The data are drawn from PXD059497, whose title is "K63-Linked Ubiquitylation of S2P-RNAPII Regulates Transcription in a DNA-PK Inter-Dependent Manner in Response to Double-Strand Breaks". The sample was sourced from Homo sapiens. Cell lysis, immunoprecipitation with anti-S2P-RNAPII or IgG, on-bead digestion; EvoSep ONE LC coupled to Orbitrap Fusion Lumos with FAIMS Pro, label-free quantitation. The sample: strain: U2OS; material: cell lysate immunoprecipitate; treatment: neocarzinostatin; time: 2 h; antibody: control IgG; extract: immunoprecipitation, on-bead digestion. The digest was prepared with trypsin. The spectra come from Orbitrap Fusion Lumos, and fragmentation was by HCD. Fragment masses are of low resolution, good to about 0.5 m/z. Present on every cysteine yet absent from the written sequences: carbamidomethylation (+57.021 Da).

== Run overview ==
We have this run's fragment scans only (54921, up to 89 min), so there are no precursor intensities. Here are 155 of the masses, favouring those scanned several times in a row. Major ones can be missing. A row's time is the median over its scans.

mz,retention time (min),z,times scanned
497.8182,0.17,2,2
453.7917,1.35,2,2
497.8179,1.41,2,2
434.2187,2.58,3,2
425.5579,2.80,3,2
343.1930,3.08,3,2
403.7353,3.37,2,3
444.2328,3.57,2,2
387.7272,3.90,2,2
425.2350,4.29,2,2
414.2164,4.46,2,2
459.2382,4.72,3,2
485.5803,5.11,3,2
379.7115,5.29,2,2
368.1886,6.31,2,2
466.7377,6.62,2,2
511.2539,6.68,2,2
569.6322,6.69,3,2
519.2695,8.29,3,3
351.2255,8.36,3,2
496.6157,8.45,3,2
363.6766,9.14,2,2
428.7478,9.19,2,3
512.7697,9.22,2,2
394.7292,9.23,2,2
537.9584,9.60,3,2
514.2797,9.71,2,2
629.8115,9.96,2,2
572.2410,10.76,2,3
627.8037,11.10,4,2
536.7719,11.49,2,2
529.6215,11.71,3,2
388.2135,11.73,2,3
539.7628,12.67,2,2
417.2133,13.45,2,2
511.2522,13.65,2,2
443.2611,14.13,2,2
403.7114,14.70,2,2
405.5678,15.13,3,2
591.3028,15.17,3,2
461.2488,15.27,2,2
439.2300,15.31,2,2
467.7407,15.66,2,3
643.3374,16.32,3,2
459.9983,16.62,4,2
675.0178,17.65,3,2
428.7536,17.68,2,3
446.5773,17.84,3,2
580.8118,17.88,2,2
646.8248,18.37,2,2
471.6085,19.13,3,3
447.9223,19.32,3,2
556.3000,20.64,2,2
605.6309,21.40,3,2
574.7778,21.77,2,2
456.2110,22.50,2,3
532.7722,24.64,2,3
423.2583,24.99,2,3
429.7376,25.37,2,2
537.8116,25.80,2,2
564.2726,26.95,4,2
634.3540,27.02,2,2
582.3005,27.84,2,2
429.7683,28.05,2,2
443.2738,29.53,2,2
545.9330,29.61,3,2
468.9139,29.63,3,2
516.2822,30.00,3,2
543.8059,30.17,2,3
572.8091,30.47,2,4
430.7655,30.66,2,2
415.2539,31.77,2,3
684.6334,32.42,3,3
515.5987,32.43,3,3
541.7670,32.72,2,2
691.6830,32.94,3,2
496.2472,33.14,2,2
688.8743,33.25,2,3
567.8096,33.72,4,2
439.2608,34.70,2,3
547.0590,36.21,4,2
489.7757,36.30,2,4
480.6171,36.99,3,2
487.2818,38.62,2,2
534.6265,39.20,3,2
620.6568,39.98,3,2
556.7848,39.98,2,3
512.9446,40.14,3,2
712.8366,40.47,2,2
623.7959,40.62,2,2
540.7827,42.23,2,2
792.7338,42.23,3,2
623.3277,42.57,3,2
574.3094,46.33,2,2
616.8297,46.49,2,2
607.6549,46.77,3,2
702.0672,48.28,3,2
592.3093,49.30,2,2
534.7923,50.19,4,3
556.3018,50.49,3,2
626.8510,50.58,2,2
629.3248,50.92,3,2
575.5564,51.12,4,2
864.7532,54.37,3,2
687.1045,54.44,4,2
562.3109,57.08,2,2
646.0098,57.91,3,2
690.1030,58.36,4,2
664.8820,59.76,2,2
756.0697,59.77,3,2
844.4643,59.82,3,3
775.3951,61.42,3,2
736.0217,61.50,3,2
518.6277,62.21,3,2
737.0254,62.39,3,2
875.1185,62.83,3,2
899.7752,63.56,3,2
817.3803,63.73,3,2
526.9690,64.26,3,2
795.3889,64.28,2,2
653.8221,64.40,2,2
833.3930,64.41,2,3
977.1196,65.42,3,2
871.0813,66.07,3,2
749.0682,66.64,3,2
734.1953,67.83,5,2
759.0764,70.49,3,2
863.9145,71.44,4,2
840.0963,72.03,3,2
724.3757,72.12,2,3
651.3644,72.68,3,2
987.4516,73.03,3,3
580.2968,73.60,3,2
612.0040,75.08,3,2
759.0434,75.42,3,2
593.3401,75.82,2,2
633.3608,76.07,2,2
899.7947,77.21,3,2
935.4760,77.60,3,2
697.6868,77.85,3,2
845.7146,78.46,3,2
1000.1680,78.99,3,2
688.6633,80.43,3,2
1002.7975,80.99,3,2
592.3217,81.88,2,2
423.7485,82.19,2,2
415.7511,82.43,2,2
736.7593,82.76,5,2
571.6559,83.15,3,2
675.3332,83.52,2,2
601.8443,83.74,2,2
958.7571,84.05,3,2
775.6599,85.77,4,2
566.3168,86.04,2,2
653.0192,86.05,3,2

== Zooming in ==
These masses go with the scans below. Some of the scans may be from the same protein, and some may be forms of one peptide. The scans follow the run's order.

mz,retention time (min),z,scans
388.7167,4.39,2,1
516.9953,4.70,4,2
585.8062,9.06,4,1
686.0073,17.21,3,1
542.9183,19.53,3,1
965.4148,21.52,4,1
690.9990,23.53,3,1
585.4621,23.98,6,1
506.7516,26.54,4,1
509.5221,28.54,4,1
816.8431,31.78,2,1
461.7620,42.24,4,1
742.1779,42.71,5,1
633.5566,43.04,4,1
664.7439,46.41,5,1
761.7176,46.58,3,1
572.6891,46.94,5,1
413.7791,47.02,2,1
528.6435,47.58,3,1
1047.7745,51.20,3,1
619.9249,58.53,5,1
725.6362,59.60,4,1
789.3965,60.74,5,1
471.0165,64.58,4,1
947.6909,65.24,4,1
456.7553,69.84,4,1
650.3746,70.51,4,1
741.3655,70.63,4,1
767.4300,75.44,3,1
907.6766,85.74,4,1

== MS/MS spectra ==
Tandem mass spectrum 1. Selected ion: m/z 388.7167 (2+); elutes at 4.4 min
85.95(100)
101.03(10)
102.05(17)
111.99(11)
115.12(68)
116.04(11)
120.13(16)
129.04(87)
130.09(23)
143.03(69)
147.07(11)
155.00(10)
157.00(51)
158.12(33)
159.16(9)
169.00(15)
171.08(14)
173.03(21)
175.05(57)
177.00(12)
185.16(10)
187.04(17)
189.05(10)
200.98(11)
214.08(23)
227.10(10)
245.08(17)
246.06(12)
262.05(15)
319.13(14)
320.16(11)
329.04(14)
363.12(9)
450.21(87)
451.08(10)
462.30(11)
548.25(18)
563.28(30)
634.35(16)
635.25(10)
Best candidate: AAAISTSR - near certain, 99%
Protein: Protein SDA1 homolog (SDAD1, Q9NVU7)
Peaks accounted for: L/I immonium = 85.95, a2 = 115.12, b2 = 143.03, y1-H2O = 157.00, y1 = 175.05, b3 = 214.08, y2-NH3 = 245.08, y2 = 262.05, y3 = 363.12, y4 = 450.21, y4 isotope = 451.08, y5 = 563.28, y6 = 634.35

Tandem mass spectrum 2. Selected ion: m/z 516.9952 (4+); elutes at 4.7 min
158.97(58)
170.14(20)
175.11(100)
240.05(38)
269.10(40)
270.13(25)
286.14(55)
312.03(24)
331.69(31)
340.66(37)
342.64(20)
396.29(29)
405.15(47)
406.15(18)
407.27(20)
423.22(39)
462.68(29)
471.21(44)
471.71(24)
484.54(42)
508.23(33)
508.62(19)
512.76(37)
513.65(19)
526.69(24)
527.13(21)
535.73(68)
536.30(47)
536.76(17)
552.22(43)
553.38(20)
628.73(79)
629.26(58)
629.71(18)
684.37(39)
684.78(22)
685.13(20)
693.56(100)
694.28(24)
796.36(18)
Best candidate: ERHEKEWEQESERHR - near certain, 99%
Protein: PHD finger protein 3 (PHF3, Q92576)
Peaks accounted for: W immonium = 158.97, y1 = 175.11, b2-NH3 = 269.10, b2 = 286.14, y2 = 312.03, b5++ = 340.66, y5++ = 342.64, b6++ or b3-H2O = 405.15, y6++ = 407.27, b3 = 423.22, y7++ = 471.21, precursor-H2O++++ = 512.76, y8-H2O++ = 526.69, y8++ = 535.73, b4 = 552.22, b4 isotope = 553.38, y9++ = 628.73, y5 = 684.37, y10-NH3++ or y10-H2O++ = 684.78, y10++ = 693.56, y6-NH3 = 796.36

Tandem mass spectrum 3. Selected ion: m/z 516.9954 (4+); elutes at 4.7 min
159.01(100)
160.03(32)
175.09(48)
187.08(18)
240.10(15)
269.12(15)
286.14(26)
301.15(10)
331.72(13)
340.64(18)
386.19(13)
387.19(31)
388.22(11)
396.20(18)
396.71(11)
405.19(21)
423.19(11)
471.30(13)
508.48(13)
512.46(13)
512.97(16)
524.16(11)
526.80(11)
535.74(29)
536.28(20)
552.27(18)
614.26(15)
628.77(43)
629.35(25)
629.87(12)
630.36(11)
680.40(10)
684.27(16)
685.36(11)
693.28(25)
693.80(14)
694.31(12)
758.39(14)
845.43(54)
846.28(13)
The same precursor as scan 2 and at about the same time. The peaks in common include that scan's b4, b5++, y1, y5, y7++, y8++, y9++ and y10++.
Best candidate: ERHEKEWEQESERHR - near certain, 99%
Protein: PHD finger protein 3 (PHF3, Q92576)
Peaks accounted for: W immonium = 159.01, y1 = 175.09, b2-NH3 = 269.12, b2 = 286.14, b5++ = 340.64, b3-H2O or b6++ = 405.19, b3 = 423.19, y7++ = 471.30, y8++ = 535.74, b4 = 552.27, y9++ = 628.77, b5 = 680.40, y5 = 684.27, y10++ = 693.28

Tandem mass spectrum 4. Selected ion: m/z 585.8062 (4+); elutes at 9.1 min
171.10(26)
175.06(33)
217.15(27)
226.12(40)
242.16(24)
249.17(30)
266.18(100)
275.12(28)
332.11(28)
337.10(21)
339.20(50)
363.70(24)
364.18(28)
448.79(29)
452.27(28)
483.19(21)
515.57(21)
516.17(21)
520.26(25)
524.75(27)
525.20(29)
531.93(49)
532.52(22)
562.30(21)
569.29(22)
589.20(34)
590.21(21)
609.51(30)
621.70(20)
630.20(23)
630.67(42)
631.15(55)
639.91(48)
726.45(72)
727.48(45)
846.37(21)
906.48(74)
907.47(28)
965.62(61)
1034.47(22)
Best candidate: KRESESESDETPPAAPQLIKK - very likely, 90%
Protein: H/ACA ribonucleoprotein complex subunit DKC1 (DKC1, O60832)
Peaks accounted for: y2 = 275.12, y6++ = 363.70, b9++ = 525.20, y10++ = 531.93, b10++ = 589.20, b5 = 630.20, b11++ = 639.91, y6 = 726.45, b7 = 846.37, y9 = 965.62

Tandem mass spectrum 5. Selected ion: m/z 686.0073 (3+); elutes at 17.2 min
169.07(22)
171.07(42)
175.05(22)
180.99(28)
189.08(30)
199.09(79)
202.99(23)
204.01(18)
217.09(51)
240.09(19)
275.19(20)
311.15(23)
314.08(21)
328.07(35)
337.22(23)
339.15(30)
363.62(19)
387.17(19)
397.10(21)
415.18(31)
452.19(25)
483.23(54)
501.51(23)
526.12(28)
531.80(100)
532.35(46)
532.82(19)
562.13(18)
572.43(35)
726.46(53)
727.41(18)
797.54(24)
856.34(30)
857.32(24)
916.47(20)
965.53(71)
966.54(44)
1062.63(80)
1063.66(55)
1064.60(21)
Relative to scan 4, this peptide measures about 284.20 Da lighter. Shared peaks include scan 4's y2, y6, y9 and y10++. Moved by the same mass: that scan's b7 to 562.13 (b5 here).
Best candidate: ESESESDETPPAAPQLIKK - near certain, 99%
Protein: H/ACA ribonucleoprotein complex subunit DKC1 (DKC1, O60832)
Peaks accounted for: a2 = 189.08, b2-H2O = 199.09, b2 = 217.09, y2 = 275.19, b3-H2O = 328.07, b4-H2O = 415.18, y9++ = 483.23, y4 = 501.51, y10++ = 531.80, b5 = 562.13, y6 = 726.46, y6 isotope = 727.41, y7 = 797.54, y16++ = 856.34, y9 = 965.53, y9 isotope = 966.54, y10 = 1062.63, y10 isotope = 1063.66

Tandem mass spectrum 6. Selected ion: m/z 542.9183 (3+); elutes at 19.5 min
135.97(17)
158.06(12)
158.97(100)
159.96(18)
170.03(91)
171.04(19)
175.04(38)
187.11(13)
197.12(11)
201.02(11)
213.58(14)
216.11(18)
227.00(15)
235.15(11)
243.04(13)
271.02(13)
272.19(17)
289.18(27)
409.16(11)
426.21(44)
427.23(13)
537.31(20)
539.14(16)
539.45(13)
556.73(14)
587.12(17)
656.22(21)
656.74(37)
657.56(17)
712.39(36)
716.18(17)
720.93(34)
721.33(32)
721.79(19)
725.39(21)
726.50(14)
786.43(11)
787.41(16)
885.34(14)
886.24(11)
Best candidate: WEAERDDWLHNR - near certain, 99%
Protein: CCAAT/enhancer-binding protein zeta (CEBPZ, Q03701)
Peaks accounted for: y1-NH3 = 158.06, W immonium = 158.97, y1 = 175.04, y3++ = 213.58, y2 = 289.18, y3-NH3 = 409.16, y3 = 426.21, y3 isotope = 427.23, precursor-H2O+++ = 537.31, y8++ = 556.73, y10++ = 656.74, y11++ = 720.93, y5 = 725.39, b6 = 787.41, b7-NH3 = 885.34

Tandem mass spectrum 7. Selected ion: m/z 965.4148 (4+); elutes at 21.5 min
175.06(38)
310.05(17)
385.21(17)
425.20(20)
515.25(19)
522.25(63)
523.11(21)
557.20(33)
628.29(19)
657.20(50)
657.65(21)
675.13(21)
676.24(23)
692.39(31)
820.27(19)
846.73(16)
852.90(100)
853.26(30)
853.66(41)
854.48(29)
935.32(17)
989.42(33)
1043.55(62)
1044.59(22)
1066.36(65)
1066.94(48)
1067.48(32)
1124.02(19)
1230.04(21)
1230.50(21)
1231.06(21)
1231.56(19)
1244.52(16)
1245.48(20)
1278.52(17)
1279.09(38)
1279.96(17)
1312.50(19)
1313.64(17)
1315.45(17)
Best candidate: GGGGDMAEPSEAGDAPPDDGPPGELGPDGPDGPEEKGRDR isolated at M+1 - very likely, 90%
Protein: U1 small nuclear ribonucleoprotein 70 kDa (SNRNP70, P08621)
Peaks accounted for: y1 = 175.06, y9++ = 522.25, y11++ = 628.29, b8-H2O or y12++ = 657.20, b8 = 675.13, y20+++ = 692.39, y25+++ = 852.90, b22++ = 989.42, y9 = 1043.55, y9 isotope = 1044.59, y21++ = 1066.36, y22++ = 1124.02, y24++ = 1230.04, y25++ = 1278.52, y12 = 1312.50, y12 isotope = 1313.64

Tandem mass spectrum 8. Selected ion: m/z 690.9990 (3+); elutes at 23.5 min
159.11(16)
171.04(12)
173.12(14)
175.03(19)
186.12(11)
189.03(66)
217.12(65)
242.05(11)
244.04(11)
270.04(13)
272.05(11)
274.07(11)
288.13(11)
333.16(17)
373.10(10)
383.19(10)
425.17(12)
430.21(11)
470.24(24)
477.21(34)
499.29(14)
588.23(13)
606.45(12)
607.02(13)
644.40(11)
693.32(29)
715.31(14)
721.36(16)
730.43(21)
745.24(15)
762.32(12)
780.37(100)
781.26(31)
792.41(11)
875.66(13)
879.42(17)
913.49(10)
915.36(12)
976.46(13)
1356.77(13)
Best candidate: SEASLKVSEFNVSSEGSGEK - near certain, 99%
Protein: U3 small nucleolar RNA-associated protein 14 homolog A (UTP14A, Q9BVJ6)
Peaks accounted for: a2 = 189.03, b2 = 217.12, b3-H2O = 270.04, b3 = 288.13, y3 = 333.16, b5-H2O = 470.24, y5 = 477.21, y7 = 693.32, b7 = 715.31, y8-H2O = 762.32, y8 = 780.37, y8 isotope = 781.26, y15++ = 792.41, y9 = 879.42, b9-H2O = 913.49, y10-NH3 = 976.46

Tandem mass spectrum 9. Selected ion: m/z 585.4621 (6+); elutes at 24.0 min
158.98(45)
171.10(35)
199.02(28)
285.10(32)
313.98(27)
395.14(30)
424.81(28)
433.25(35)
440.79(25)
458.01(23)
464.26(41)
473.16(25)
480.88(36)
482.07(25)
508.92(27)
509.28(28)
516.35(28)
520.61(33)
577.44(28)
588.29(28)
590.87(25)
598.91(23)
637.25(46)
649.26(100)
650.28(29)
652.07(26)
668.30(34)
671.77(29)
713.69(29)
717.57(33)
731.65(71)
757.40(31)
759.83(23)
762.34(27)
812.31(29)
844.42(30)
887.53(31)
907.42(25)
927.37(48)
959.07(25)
Best candidate: QGLLDKHGKPTDSTPATWKQEYVDYSESAKK - toss-up, 60%
Protein: H/ACA ribonucleoprotein complex subunit DKC1 (DKC1, O60832), if the peptide is right
Peaks accounted for: W immonium = 158.98, b4-NH3 = 395.14, y4 = 433.25, y8++ = 464.26, b5-H2O = 509.28, b11++ = 588.29, y6 = 649.26, y6 isotope = 650.28, y7 = 812.31, y22+++ = 844.42, y8 = 927.37

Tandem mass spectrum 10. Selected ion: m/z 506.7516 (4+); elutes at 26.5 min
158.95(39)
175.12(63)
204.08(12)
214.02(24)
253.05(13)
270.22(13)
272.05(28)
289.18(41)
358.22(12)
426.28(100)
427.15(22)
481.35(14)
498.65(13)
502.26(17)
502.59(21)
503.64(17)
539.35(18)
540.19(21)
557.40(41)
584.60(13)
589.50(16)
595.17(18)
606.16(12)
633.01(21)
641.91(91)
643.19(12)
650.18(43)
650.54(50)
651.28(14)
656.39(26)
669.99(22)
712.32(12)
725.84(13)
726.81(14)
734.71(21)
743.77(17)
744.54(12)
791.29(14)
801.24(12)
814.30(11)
Compared with scan 6, this peptide measures about 397.24 Da heavier. The peaks in common include that scan's y1, y2, y3 and y10++.
Best candidate: QLRWEAERDDWLHNR - near certain, 99%
Protein: CCAAT/enhancer-binding protein zeta (CEBPZ, Q03701)
Peaks accounted for: W immonium = 158.95, y1 = 175.12, y4++ = 270.22, y2 = 289.18, y3 = 426.28, y3 isotope = 427.15, precursor-H2O++++ = 502.59, y4 = 539.35, y13+++ = 595.17, y14+++ = 633.01, b10++ = 650.54, y10++ = 656.39, b11++ = 743.77, y12++ = 814.30

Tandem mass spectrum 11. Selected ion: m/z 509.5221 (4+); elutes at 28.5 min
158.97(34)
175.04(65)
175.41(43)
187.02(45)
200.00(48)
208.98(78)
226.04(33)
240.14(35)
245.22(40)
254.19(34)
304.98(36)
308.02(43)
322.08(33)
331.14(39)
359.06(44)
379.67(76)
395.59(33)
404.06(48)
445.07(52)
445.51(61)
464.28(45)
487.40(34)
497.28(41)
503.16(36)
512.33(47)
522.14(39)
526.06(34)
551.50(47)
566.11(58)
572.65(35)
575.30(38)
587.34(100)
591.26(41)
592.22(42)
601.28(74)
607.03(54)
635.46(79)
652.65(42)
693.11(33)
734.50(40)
Best candidate: AHVSPHEMLQAVVLCSKK isolated at M+1 - near certain, 99%
Protein: Ubiquitin carboxyl-terminal hydrolase 39 (USP39, Q53GS9)
Peaks accounted for: b2 = 208.98, b3 = 308.02, y4 = 522.14, b10++ = 566.11, b11++ = 601.28, y5 = 635.46, y6 = 734.50

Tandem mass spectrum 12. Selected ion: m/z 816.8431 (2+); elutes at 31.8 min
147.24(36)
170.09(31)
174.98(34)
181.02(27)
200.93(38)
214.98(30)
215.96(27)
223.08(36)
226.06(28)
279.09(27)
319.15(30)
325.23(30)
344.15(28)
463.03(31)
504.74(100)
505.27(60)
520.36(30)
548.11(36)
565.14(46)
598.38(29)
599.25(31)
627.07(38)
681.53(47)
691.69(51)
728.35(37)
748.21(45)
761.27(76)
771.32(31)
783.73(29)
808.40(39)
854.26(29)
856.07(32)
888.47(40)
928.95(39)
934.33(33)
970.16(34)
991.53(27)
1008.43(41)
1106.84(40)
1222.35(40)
Best candidate: none found

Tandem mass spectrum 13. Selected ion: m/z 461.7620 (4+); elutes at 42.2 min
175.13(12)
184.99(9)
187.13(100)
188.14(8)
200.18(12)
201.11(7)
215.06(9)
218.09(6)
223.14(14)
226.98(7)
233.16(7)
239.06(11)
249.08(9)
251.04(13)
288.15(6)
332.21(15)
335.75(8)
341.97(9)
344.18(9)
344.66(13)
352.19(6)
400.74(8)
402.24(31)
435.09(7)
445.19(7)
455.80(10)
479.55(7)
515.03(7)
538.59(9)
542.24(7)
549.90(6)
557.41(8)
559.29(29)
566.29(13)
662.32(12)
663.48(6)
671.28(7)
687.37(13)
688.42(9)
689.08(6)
Best candidate: TLYTHIVTDIKNINAK - near certain, 99%
Protein: Protein SDA1 homolog (SDAD1, Q9NVU7)
Peaks accounted for: a2 = 187.13, y2-H2O = 200.18, b2 = 215.06, y2 = 218.09, y4++ = 223.14, y3 = 332.21, y6++ = 344.18, y7++ = 400.74, y4 = 445.19, y5-NH3 = 542.24, y5 = 559.29, y6 = 687.37

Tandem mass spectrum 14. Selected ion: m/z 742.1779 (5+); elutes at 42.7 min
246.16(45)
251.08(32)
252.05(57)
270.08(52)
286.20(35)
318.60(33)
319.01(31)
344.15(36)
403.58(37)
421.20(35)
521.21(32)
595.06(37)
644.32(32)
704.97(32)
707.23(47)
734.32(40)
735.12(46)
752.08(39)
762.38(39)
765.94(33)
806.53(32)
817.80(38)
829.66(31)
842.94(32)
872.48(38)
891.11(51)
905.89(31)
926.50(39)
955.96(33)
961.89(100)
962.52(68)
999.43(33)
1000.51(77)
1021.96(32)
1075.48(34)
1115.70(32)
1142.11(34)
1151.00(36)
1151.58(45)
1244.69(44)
Best candidate: HGKPTDSTPATWKQEYVDYSESAKKEVVAEVVK - very likely, 90%
Protein: H/ACA ribonucleoprotein complex subunit DKC1 (DKC1, O60832)
Peaks accounted for: y2 = 246.16, b6++ = 318.60, b5 = 521.21, y6 = 644.32, y14++ = 752.08, y8 = 872.48, y16++ = 891.11, y9 = 1000.51, y20++ = 1151.00

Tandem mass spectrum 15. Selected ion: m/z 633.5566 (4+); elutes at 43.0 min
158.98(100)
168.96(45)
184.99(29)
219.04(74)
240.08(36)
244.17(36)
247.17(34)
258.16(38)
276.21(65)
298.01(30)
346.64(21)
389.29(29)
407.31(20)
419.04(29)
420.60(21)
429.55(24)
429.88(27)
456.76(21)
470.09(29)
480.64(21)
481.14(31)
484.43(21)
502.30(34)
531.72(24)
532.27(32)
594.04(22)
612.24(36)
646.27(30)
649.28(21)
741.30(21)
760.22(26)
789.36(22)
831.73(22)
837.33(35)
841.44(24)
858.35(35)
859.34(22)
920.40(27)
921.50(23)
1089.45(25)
Best candidate: FVIHCNSPVWGADKCEELLEK - near certain, 99%
Protein: Core histone macro-H2A.1 (MACROH2A1, O75367)
Peaks accounted for: W immonium = 158.98, a2 = 219.04, b2 = 247.17, y2 = 276.21, y3 = 389.29, b7++ = 429.88, y4-H2O = 484.43, y4 = 502.30, y11++ = 646.27, b11++ = 649.28, y6 = 760.22, y14++ = 837.33, b7-NH3 = 841.44, b7 = 858.35, b7 isotope = 859.34, y7 = 920.40

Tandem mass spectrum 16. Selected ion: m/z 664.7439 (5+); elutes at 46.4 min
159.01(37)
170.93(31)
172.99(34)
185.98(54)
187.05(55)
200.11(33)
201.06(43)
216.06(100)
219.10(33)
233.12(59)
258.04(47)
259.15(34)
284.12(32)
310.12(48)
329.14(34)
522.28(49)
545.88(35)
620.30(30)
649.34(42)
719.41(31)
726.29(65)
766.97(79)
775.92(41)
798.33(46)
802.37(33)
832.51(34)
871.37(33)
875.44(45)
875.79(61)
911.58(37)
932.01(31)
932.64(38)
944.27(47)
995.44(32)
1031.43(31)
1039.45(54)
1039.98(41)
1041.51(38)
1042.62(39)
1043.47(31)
Best candidate: GKPPDVSTEAFLTNLSIQSKQEETVESKEK - very likely, 90%
Protein: PHD finger protein 3 (PHF3, Q92576)
Peaks accounted for: b2 = 185.98, y5 = 620.30, y6 = 719.41, y15++ = 875.79, b9 = 911.58, y16++ = 932.01, y18++ = 1039.45

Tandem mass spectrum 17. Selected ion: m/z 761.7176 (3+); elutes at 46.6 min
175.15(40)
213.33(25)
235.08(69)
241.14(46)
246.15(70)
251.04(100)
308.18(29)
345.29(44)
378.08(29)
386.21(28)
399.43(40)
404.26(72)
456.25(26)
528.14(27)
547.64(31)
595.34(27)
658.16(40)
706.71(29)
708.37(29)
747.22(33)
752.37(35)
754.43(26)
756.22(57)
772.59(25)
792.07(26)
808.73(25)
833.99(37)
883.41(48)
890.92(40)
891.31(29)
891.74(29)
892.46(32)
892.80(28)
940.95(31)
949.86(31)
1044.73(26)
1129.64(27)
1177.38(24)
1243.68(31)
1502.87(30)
Relative to scan 14, the neutral mass is about 1423.72 Da lighter. Recurring here: that scan's y2, y14++ and y16++.
Best candidate: [Gln->pyro-Glu]-QEYVDYSESAKKEVVAEVVK - very likely, 90%
Protein: H/ACA ribonucleoprotein complex subunit DKC1 (DKC1, O60832)
Peaks accounted for: b2 = 241.14, y2 = 246.15, y3 = 345.29, b3-H2O = 386.21, b3 = 404.26, y4-H2O = 456.25, b14+++ = 547.64, b12++ = 706.71, y13++ = 708.37, y14++ = 752.37, y16++ = 890.92, y17++ = 940.95, y14 = 1502.87

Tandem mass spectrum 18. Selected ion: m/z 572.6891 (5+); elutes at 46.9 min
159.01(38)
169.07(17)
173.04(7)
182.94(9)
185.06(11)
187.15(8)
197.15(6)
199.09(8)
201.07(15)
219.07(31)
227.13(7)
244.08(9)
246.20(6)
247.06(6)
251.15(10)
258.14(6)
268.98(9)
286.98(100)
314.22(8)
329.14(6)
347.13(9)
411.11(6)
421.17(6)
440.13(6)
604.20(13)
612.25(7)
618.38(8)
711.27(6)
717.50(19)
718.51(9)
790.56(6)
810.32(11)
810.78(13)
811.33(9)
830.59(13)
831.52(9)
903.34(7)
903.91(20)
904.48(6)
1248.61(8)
Compared with scan 15, this peptide measures about 328.21 Da heavier. Shifted by that mass, divided by the ion's charge: scan 15's y2 to 604.20 (y5 here), y3 to 717.50 (y6 here), y4 to 830.59 (y7 here), y7 to 1248.61 (y10 here), y11++ to 810.78 (y14++ here).
Best candidate: FVIHCNSPVWGADKCEELLEKTVK - near certain, 99%
Protein: Core histone macro-H2A.1 (MACROH2A1, O75367)
Peaks accounted for: W immonium = 159.01, a2 = 219.07, y2 = 246.20, y3 = 347.13, y5 = 604.20, y6 = 717.50, y6 isotope = 718.51, y14++ = 810.78, y7 = 830.59, y7 isotope = 831.52, y15++ = 903.91, y10 = 1248.61

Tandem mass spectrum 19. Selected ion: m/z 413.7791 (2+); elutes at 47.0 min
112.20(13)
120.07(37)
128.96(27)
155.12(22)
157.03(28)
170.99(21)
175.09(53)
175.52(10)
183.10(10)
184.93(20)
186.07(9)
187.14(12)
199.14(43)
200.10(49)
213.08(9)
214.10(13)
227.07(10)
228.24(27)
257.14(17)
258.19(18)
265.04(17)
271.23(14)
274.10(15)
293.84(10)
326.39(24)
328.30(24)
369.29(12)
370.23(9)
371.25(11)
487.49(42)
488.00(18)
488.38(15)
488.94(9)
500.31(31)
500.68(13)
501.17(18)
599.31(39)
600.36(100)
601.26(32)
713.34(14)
Best candidate: NLVLLVR - toss-up, 45% / LLVNIVR - long shot, 5% / IILVNVR - long shot, 5%
Protein: Large ribosomal subunit protein mL46 (MRPL46, Q9H2W6), if the peptide is right
Peaks accounted for (first sequence): y1-H2O = 157.03, y1 = 175.09, a2 = 200.10, b2 = 228.24, y2-NH3 = 257.14, y2 = 274.10, y3-H2O = 369.29, y4 = 500.31, y5 = 599.31

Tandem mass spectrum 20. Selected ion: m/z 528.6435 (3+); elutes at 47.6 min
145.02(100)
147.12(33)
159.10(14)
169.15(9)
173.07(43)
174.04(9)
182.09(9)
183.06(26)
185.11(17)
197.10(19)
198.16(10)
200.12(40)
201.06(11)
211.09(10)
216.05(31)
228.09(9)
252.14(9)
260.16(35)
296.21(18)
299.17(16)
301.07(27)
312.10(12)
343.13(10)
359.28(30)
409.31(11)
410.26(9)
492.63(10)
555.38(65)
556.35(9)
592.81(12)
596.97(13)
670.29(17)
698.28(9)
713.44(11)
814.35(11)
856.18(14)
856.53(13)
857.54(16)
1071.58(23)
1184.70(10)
Best candidate: TAQVLSKWDPVVLK - near certain, 99%
Protein: U3 small nucleolar RNA-associated protein 14 homolog A (UTP14A, Q9BVJ6)
Peaks accounted for: a2 = 145.02, y1 = 147.12, W immonium = 159.10, b2 = 173.07, y2 = 260.16, b3 = 301.07, y3 = 359.28, y8++ = 492.63, y5 = 555.38, y5 isotope = 556.35, y10++ = 592.81, y6 = 670.29, y7 = 856.53, y9 = 1071.58, y10 = 1184.70

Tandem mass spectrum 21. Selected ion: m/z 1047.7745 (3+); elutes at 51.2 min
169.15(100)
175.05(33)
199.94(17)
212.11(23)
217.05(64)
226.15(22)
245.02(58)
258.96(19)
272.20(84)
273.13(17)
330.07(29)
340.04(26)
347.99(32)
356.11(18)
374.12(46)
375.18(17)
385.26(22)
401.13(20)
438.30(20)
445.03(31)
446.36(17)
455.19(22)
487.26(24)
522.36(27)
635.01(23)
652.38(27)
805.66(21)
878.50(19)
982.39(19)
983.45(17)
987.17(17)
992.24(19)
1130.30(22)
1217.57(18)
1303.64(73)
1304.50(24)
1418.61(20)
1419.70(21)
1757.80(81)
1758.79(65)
Best candidate: LMESMAAEEDFEPNQDSSFSEDEHLPR isolated at M+1 - very likely, 90%
Protein: Trinucleotide repeat-containing gene 18 protein (TNRC18, O15417)
Peaks accounted for: y1 = 175.05, a2 = 217.05, b2 = 245.02, y2 = 272.20, b3-H2O = 356.11, b3 = 374.12, b3 isotope = 375.18, y3 = 385.26, y4 = 522.36, y11++ = 652.38, y7-NH3 = 878.50, y8 = 982.39, y11 = 1303.64, y11 isotope = 1304.50, y12 = 1418.61, y12 isotope = 1419.70, y15 = 1757.80, y15 isotope = 1758.79

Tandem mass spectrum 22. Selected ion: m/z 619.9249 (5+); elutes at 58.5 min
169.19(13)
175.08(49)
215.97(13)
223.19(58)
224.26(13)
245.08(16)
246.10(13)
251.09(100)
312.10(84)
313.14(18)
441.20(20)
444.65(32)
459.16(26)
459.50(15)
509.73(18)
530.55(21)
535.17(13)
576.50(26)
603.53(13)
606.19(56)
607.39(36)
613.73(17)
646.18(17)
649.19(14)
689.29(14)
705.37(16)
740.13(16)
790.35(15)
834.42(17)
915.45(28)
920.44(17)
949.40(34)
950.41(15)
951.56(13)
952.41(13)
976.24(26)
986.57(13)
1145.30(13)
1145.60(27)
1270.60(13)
Best candidate: HLPVNSKEFLAKEESQIPVDEVFFHR - near certain, 99%
Protein: CCAAT/enhancer-binding protein zeta (CEBPZ, Q03701)
Peaks accounted for: y1 = 175.08, a2 = 223.19, b2 = 251.09, y2 = 312.10, y3-H2O = 441.20, y3 = 459.16, y13+++ = 535.17, y4 = 606.19, y5 = 705.37, y6 = 834.42, y7 = 949.40, y7 isotope = 950.41, b17++ = 976.24, y9 = 1145.60

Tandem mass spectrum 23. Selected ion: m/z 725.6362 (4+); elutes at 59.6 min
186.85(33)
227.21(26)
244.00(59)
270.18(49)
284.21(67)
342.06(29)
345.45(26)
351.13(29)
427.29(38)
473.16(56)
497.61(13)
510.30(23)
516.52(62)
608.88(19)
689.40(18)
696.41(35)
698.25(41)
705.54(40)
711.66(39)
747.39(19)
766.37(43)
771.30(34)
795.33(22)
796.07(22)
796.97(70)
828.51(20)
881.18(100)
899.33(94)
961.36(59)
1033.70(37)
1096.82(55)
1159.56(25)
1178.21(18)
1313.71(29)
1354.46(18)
Best candidate: unidentified

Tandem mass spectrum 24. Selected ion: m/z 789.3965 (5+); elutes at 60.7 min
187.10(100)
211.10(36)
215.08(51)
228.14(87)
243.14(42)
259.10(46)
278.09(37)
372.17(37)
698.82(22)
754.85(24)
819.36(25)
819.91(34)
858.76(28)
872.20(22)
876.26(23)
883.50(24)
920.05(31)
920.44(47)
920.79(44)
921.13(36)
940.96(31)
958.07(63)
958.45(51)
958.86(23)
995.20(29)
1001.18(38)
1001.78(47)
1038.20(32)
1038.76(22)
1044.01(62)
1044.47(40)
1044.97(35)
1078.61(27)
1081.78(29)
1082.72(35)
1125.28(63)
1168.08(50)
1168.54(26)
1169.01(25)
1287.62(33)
Best candidate: VQTLEELEELGKEECFQNKELPRPVLEGQQSER isolated at M+1 - toss-up, 45% / VQTLEELEELGKEECFQN[Deamidated]KELPRPVLEGQQSER - toss-up, 40%
Protein: U3 small nucleolar RNA-associated protein 14 homolog A (UTP14A, Q9BVJ6)
Peaks accounted for (first sequence): b2 = 228.14, y12++ = 698.82, y13++ = 754.85, y14++ = 819.36, y21+++ = 858.76, b22-H2O+++ = 876.26, y15++ = 883.50, y23+++ = 920.44, y16++ = 940.96, y24+++ = 958.07, y25+++ = 1001.18, y26+++ = 1044.01, y27+++ = 1081.78, y21++ = 1287.62

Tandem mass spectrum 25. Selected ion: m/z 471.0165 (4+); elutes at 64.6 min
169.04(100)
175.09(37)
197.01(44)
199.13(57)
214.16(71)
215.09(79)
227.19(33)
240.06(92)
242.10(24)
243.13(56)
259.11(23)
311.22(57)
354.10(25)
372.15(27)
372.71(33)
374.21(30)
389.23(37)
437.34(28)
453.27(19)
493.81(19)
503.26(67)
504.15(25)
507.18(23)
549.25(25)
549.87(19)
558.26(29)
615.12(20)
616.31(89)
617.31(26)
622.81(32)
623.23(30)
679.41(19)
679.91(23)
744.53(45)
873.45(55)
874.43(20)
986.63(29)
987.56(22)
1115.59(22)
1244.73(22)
Best candidate: VNPAAALEELEKIEKAR - near certain, 99%
Protein: U3 small nucleolar RNA-associated protein 14 homolog A (UTP14A, Q9BVJ6)
Peaks accounted for: y1 = 175.09, b2 = 214.16, b3 = 311.22, a4 = 354.10, y9+++ or y6++ = 372.71, y3 = 374.21, y7++ = 437.34, b5 = 453.27, y8++ = 493.81, y4 = 503.26, y4 isotope = 504.15, b6-NH3 = 507.18, y9-H2O++ = 549.25, y9++ = 558.26, y5 = 616.31, y5 isotope = 617.31, y10++ = 622.81, y11++ = 679.41, y6 = 744.53, y7 = 873.45, y7 isotope = 874.43, y8 = 986.63, y8 isotope = 987.56, y9 = 1115.59, y10 = 1244.73

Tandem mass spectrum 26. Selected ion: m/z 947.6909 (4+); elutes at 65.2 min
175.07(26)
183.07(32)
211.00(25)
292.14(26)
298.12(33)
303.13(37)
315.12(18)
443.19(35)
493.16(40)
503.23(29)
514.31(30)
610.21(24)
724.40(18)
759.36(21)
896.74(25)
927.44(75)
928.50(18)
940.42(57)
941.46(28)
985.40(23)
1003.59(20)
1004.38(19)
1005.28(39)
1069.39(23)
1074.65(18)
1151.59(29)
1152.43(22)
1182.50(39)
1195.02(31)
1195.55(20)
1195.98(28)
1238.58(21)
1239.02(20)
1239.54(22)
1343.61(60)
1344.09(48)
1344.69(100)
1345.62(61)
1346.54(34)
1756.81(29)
Best candidate: APSEEDSLSSVPISPYKDEPWKYLESEEYQER - very likely, 90%
Protein: Small ribosomal subunit protein mS40 (MRPS18B, Q9Y676)
Peaks accounted for: y1 = 175.07, y4++ = 298.12, b6++ = 315.12, b5 = 514.31, y5 = 724.40, y7 = 940.42, y7 isotope = 941.46, b10-H2O = 985.40, b10 = 1003.59, y8 = 1069.39, y9 = 1182.50, y18++ = 1195.02, y19++ = 1238.58, y31+++ = 1239.54, y21++ = 1343.61, y10 = 1345.62, y10 isotope = 1346.54, y13 = 1756.81

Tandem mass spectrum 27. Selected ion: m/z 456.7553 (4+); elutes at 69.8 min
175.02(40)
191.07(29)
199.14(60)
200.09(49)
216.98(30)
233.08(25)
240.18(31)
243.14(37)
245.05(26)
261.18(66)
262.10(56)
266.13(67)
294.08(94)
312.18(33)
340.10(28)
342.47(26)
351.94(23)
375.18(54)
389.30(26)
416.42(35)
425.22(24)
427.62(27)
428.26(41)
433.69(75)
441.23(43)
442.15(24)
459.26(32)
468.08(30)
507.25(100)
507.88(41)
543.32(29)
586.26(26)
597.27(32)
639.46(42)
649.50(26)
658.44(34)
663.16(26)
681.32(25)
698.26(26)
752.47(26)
Best candidate: TPLEQEIFNLLHKNK - near certain, 99%
Protein: U3 small nucleolar RNA-associated protein 14 homolog A (UTP14A, Q9BVJ6) (or a close relative)
Peaks accounted for: b2 = 199.14, y2-H2O = 243.14, y2 = 261.18, b3 = 312.18, y3 = 389.30, y7++ = 433.69, b4 = 441.23, y8++ = 507.25, y5 = 639.46, b6-NH3 = 681.32, b6 = 698.26, y6 = 752.47

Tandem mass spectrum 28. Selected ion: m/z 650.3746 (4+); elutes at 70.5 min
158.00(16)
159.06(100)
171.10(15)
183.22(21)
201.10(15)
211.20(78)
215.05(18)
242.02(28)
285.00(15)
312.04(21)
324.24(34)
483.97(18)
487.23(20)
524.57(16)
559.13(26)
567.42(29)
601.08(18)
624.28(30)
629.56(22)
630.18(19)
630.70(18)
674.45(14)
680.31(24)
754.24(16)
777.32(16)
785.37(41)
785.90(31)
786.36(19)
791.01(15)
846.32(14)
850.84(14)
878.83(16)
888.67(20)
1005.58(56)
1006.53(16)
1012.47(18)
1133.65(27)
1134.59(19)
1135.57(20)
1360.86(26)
Best candidate: VAKLDTSQWPLLLKNFDKLNVR - very likely, 90%
Protein: H/ACA ribonucleoprotein complex subunit DKC1 (DKC1, O60832)
Peaks accounted for: W immonium = 159.06, b2 = 171.10, y9++ = 567.42, y5 = 629.56, y11++ = 680.31, y13++ = 785.37, y14++ = 878.83, y8 = 1005.58, y8 isotope = 1006.53, b9-NH3 = 1012.47, y9 = 1133.65, y9 isotope = 1134.59

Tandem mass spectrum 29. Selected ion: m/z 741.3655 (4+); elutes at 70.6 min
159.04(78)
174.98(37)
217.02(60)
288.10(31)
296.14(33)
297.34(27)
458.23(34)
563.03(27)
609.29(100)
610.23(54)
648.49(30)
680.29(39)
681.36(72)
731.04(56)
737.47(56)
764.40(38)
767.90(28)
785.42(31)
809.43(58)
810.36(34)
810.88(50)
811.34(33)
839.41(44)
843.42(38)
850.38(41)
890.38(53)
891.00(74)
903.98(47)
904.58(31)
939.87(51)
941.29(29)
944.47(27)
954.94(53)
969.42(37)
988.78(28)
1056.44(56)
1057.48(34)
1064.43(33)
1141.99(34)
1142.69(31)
Best candidate: MIEYDPERRLGIFWVSCEAGTYIR isolated at M+1 - very likely, 90%
Protein: H/ACA ribonucleoprotein complex subunit DKC1 (DKC1, O60832)
Peaks accounted for: W immonium = 159.04, y1 = 174.98, a2 = 217.02, y2 = 288.10, y5 = 609.29, y6 = 680.29, b12++ = 737.47, y7 = 809.43, y7 isotope = 810.36, b13++ = 810.88, b14++ = 903.98, b15-H2O++ or y23+++ = 944.47, y8 = 969.42, b16-NH3++ = 988.78, y9 = 1056.44, y9 isotope = 1057.48, b18++ = 1141.99

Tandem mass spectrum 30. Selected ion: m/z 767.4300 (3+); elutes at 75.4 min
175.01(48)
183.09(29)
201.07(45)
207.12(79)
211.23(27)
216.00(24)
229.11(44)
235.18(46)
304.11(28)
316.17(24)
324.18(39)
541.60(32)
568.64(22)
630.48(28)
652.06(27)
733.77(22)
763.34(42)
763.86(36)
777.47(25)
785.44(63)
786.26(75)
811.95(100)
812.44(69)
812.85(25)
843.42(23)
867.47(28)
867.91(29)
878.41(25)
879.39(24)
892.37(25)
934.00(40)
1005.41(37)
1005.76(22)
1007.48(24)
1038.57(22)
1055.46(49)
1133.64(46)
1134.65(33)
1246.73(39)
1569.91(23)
Relative to scan 28, the neutral mass is about 298.20 Da lighter. Shared peaks include that scan's y8, y9, y13++ and y14++.
Best candidate: LDTSQWPLLLKNFDKLNVR - very likely, 90%
Protein: H/ACA ribonucleoprotein complex subunit DKC1 (DKC1, O60832)
Peaks accounted for: y1 = 175.01, a2 = 201.07, b2 = 229.11, y16-H2O+++ or y16-NH3+++ = 652.06, y13++ = 785.44, y14++ = 878.41, y8 = 1005.41, y9 = 1133.64, y9 isotope = 1134.65, y10 = 1246.73, y13 = 1569.91

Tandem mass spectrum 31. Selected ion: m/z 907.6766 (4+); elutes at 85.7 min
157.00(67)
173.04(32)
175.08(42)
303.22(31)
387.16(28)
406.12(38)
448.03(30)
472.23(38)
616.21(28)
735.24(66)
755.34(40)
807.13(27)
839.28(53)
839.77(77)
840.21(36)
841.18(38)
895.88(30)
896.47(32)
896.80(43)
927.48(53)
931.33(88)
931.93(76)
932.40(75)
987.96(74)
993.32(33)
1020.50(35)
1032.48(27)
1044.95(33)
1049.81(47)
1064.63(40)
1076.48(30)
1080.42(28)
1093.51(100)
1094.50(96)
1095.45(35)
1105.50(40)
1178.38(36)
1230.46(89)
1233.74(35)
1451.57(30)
Best candidate: GPSTEATEFTEGNFAILALGGGYLHWGHFEMMR isolated at M+1 - very likely, 90%
Protein: Large ribosomal subunit protein uL16m (MRPL16, Q9NX20)
Peaks accounted for: y1-H2O = 157.00, y1 = 175.08, b8++ = 387.16, b5 = 472.23, a7 or y9++ = 616.21, b8-H2O = 755.34, y15++ = 895.88, y16++ = 931.33, y17++ = 987.96, b21++ = 1032.48, y18++ = 1044.95, y19++ = 1080.42, y8 = 1093.51, y9 = 1230.46, b14-NH3 = 1451.57

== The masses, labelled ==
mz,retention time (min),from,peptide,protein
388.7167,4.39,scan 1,AAAISTSR,SDAD1
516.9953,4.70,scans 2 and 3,ERHEKEWEQESERHR,PHF3
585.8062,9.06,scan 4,KRESESESDETPPAAPQLIKK,DKC1
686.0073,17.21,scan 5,ESESESDETPPAAPQLIKK,DKC1
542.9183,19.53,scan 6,WEAERDDWLHNR,CEBPZ
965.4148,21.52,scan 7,GGGGDMAEPSEAGDAPPDDGPPGELGPDGPDGPEEKGRDR isolated at M+1,SNRNP70
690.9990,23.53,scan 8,SEASLKVSEFNVSSEGSGEK,UTP14A
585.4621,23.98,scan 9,QGLLDKHGKPTDSTPATWKQEYVDYSESAKK (uncertain),"DKC1, if the peptide is right"
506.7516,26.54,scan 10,QLRWEAERDDWLHNR,CEBPZ
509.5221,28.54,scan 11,AHVSPHEMLQAVVLCSKK isolated at M+1,USP39
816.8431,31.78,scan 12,no label,-
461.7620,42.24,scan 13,TLYTHIVTDIKNINAK,SDAD1
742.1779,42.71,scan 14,HGKPTDSTPATWKQEYVDYSESAKKEVVAEVVK,DKC1
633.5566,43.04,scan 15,FVIHCNSPVWGADKCEELLEK,MACROH2A1
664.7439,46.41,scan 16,GKPPDVSTEAFLTNLSIQSKQEETVESKEK,PHF3
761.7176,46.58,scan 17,[Gln->pyro-Glu]-QEYVDYSESAKKEVVAEVVK,DKC1
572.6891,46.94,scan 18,FVIHCNSPVWGADKCEELLEKTVK,MACROH2A1
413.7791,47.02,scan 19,NLVLLVR (only a guess),"MRPL46, if the peptide is right"
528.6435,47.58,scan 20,TAQVLSKWDPVVLK,UTP14A
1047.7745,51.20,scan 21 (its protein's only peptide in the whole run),LMESMAAEEDFEPNQDSSFSEDEHLPR isolated at M+1,TNRC18 (rests on one peptide)
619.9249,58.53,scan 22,HLPVNSKEFLAKEESQIPVDEVFFHR,CEBPZ
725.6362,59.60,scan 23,no label,-
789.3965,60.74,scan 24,VQTLEELEELGKEECFQNKELPRPVLEGQQSER isolated at M+1 (uncertain),UTP14A
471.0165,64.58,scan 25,VNPAAALEELEKIEKAR,UTP14A
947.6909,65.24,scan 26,APSEEDSLSSVPISPYKDEPWKYLESEEYQER,MRPS18B
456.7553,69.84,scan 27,TPLEQEIFNLLHKNK,UTP14A (or a close relative)
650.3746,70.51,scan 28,VAKLDTSQWPLLLKNFDKLNVR,DKC1
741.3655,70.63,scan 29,MIEYDPERRLGIFWVSCEAGTYIR isolated at M+1,DKC1
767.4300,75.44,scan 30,LDTSQWPLLLKNFDKLNVR,DKC1
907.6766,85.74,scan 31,GPSTEATEFTEGNFAILALGGGYLHWGHFEMMR isolated at M+1,MRPL16

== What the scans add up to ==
- Scans 1 and 13: 2 peptides of Protein SDA1 homolog (SDAD1, Q9NVU7). These scans cover residues 136-151 and 542-549 of its 687 residues.
- Scans 2, 3 and 16: 2 peptides of PHD finger protein 3 (PHF3, Q92576). These scans cover residues 1562-1591 and 1933-1947 of its 2039 residues.
- Scans 4, 5, 14, 17, 28, 29 and 30: 7 peptides of H/ACA ribonucleoprotein complex subunit DKC1 (DKC1, O60832). These scans cover residues 44-65, 204-227, 401-433 and 448-468 of its 514 residues. Scan 9 may belong here too.
- Scans 6, 10 and 22: 3 peptides of CCAAT/enhancer-binding protein zeta (CEBPZ, Q03701). These scans cover residues 791-816 and 1012-1026 of its 1054 residues.
- Scans 8, 20, 24, 25 and 27: 5 peptides of U3 small nucleolar RNA-associated protein 14 homolog A (UTP14A, Q9BVJ6). These scans cover residues 65-84, 137-150, 182-196, 274-290 and 508-540 of its 771 residues. 1 of the peptides could also come from a close relative.
- Scans 15 and 18: 2 peptides of Core histone macro-H2A.1 (MACROH2A1, O75367). These scans cover residues 269-292 of its 369 residues.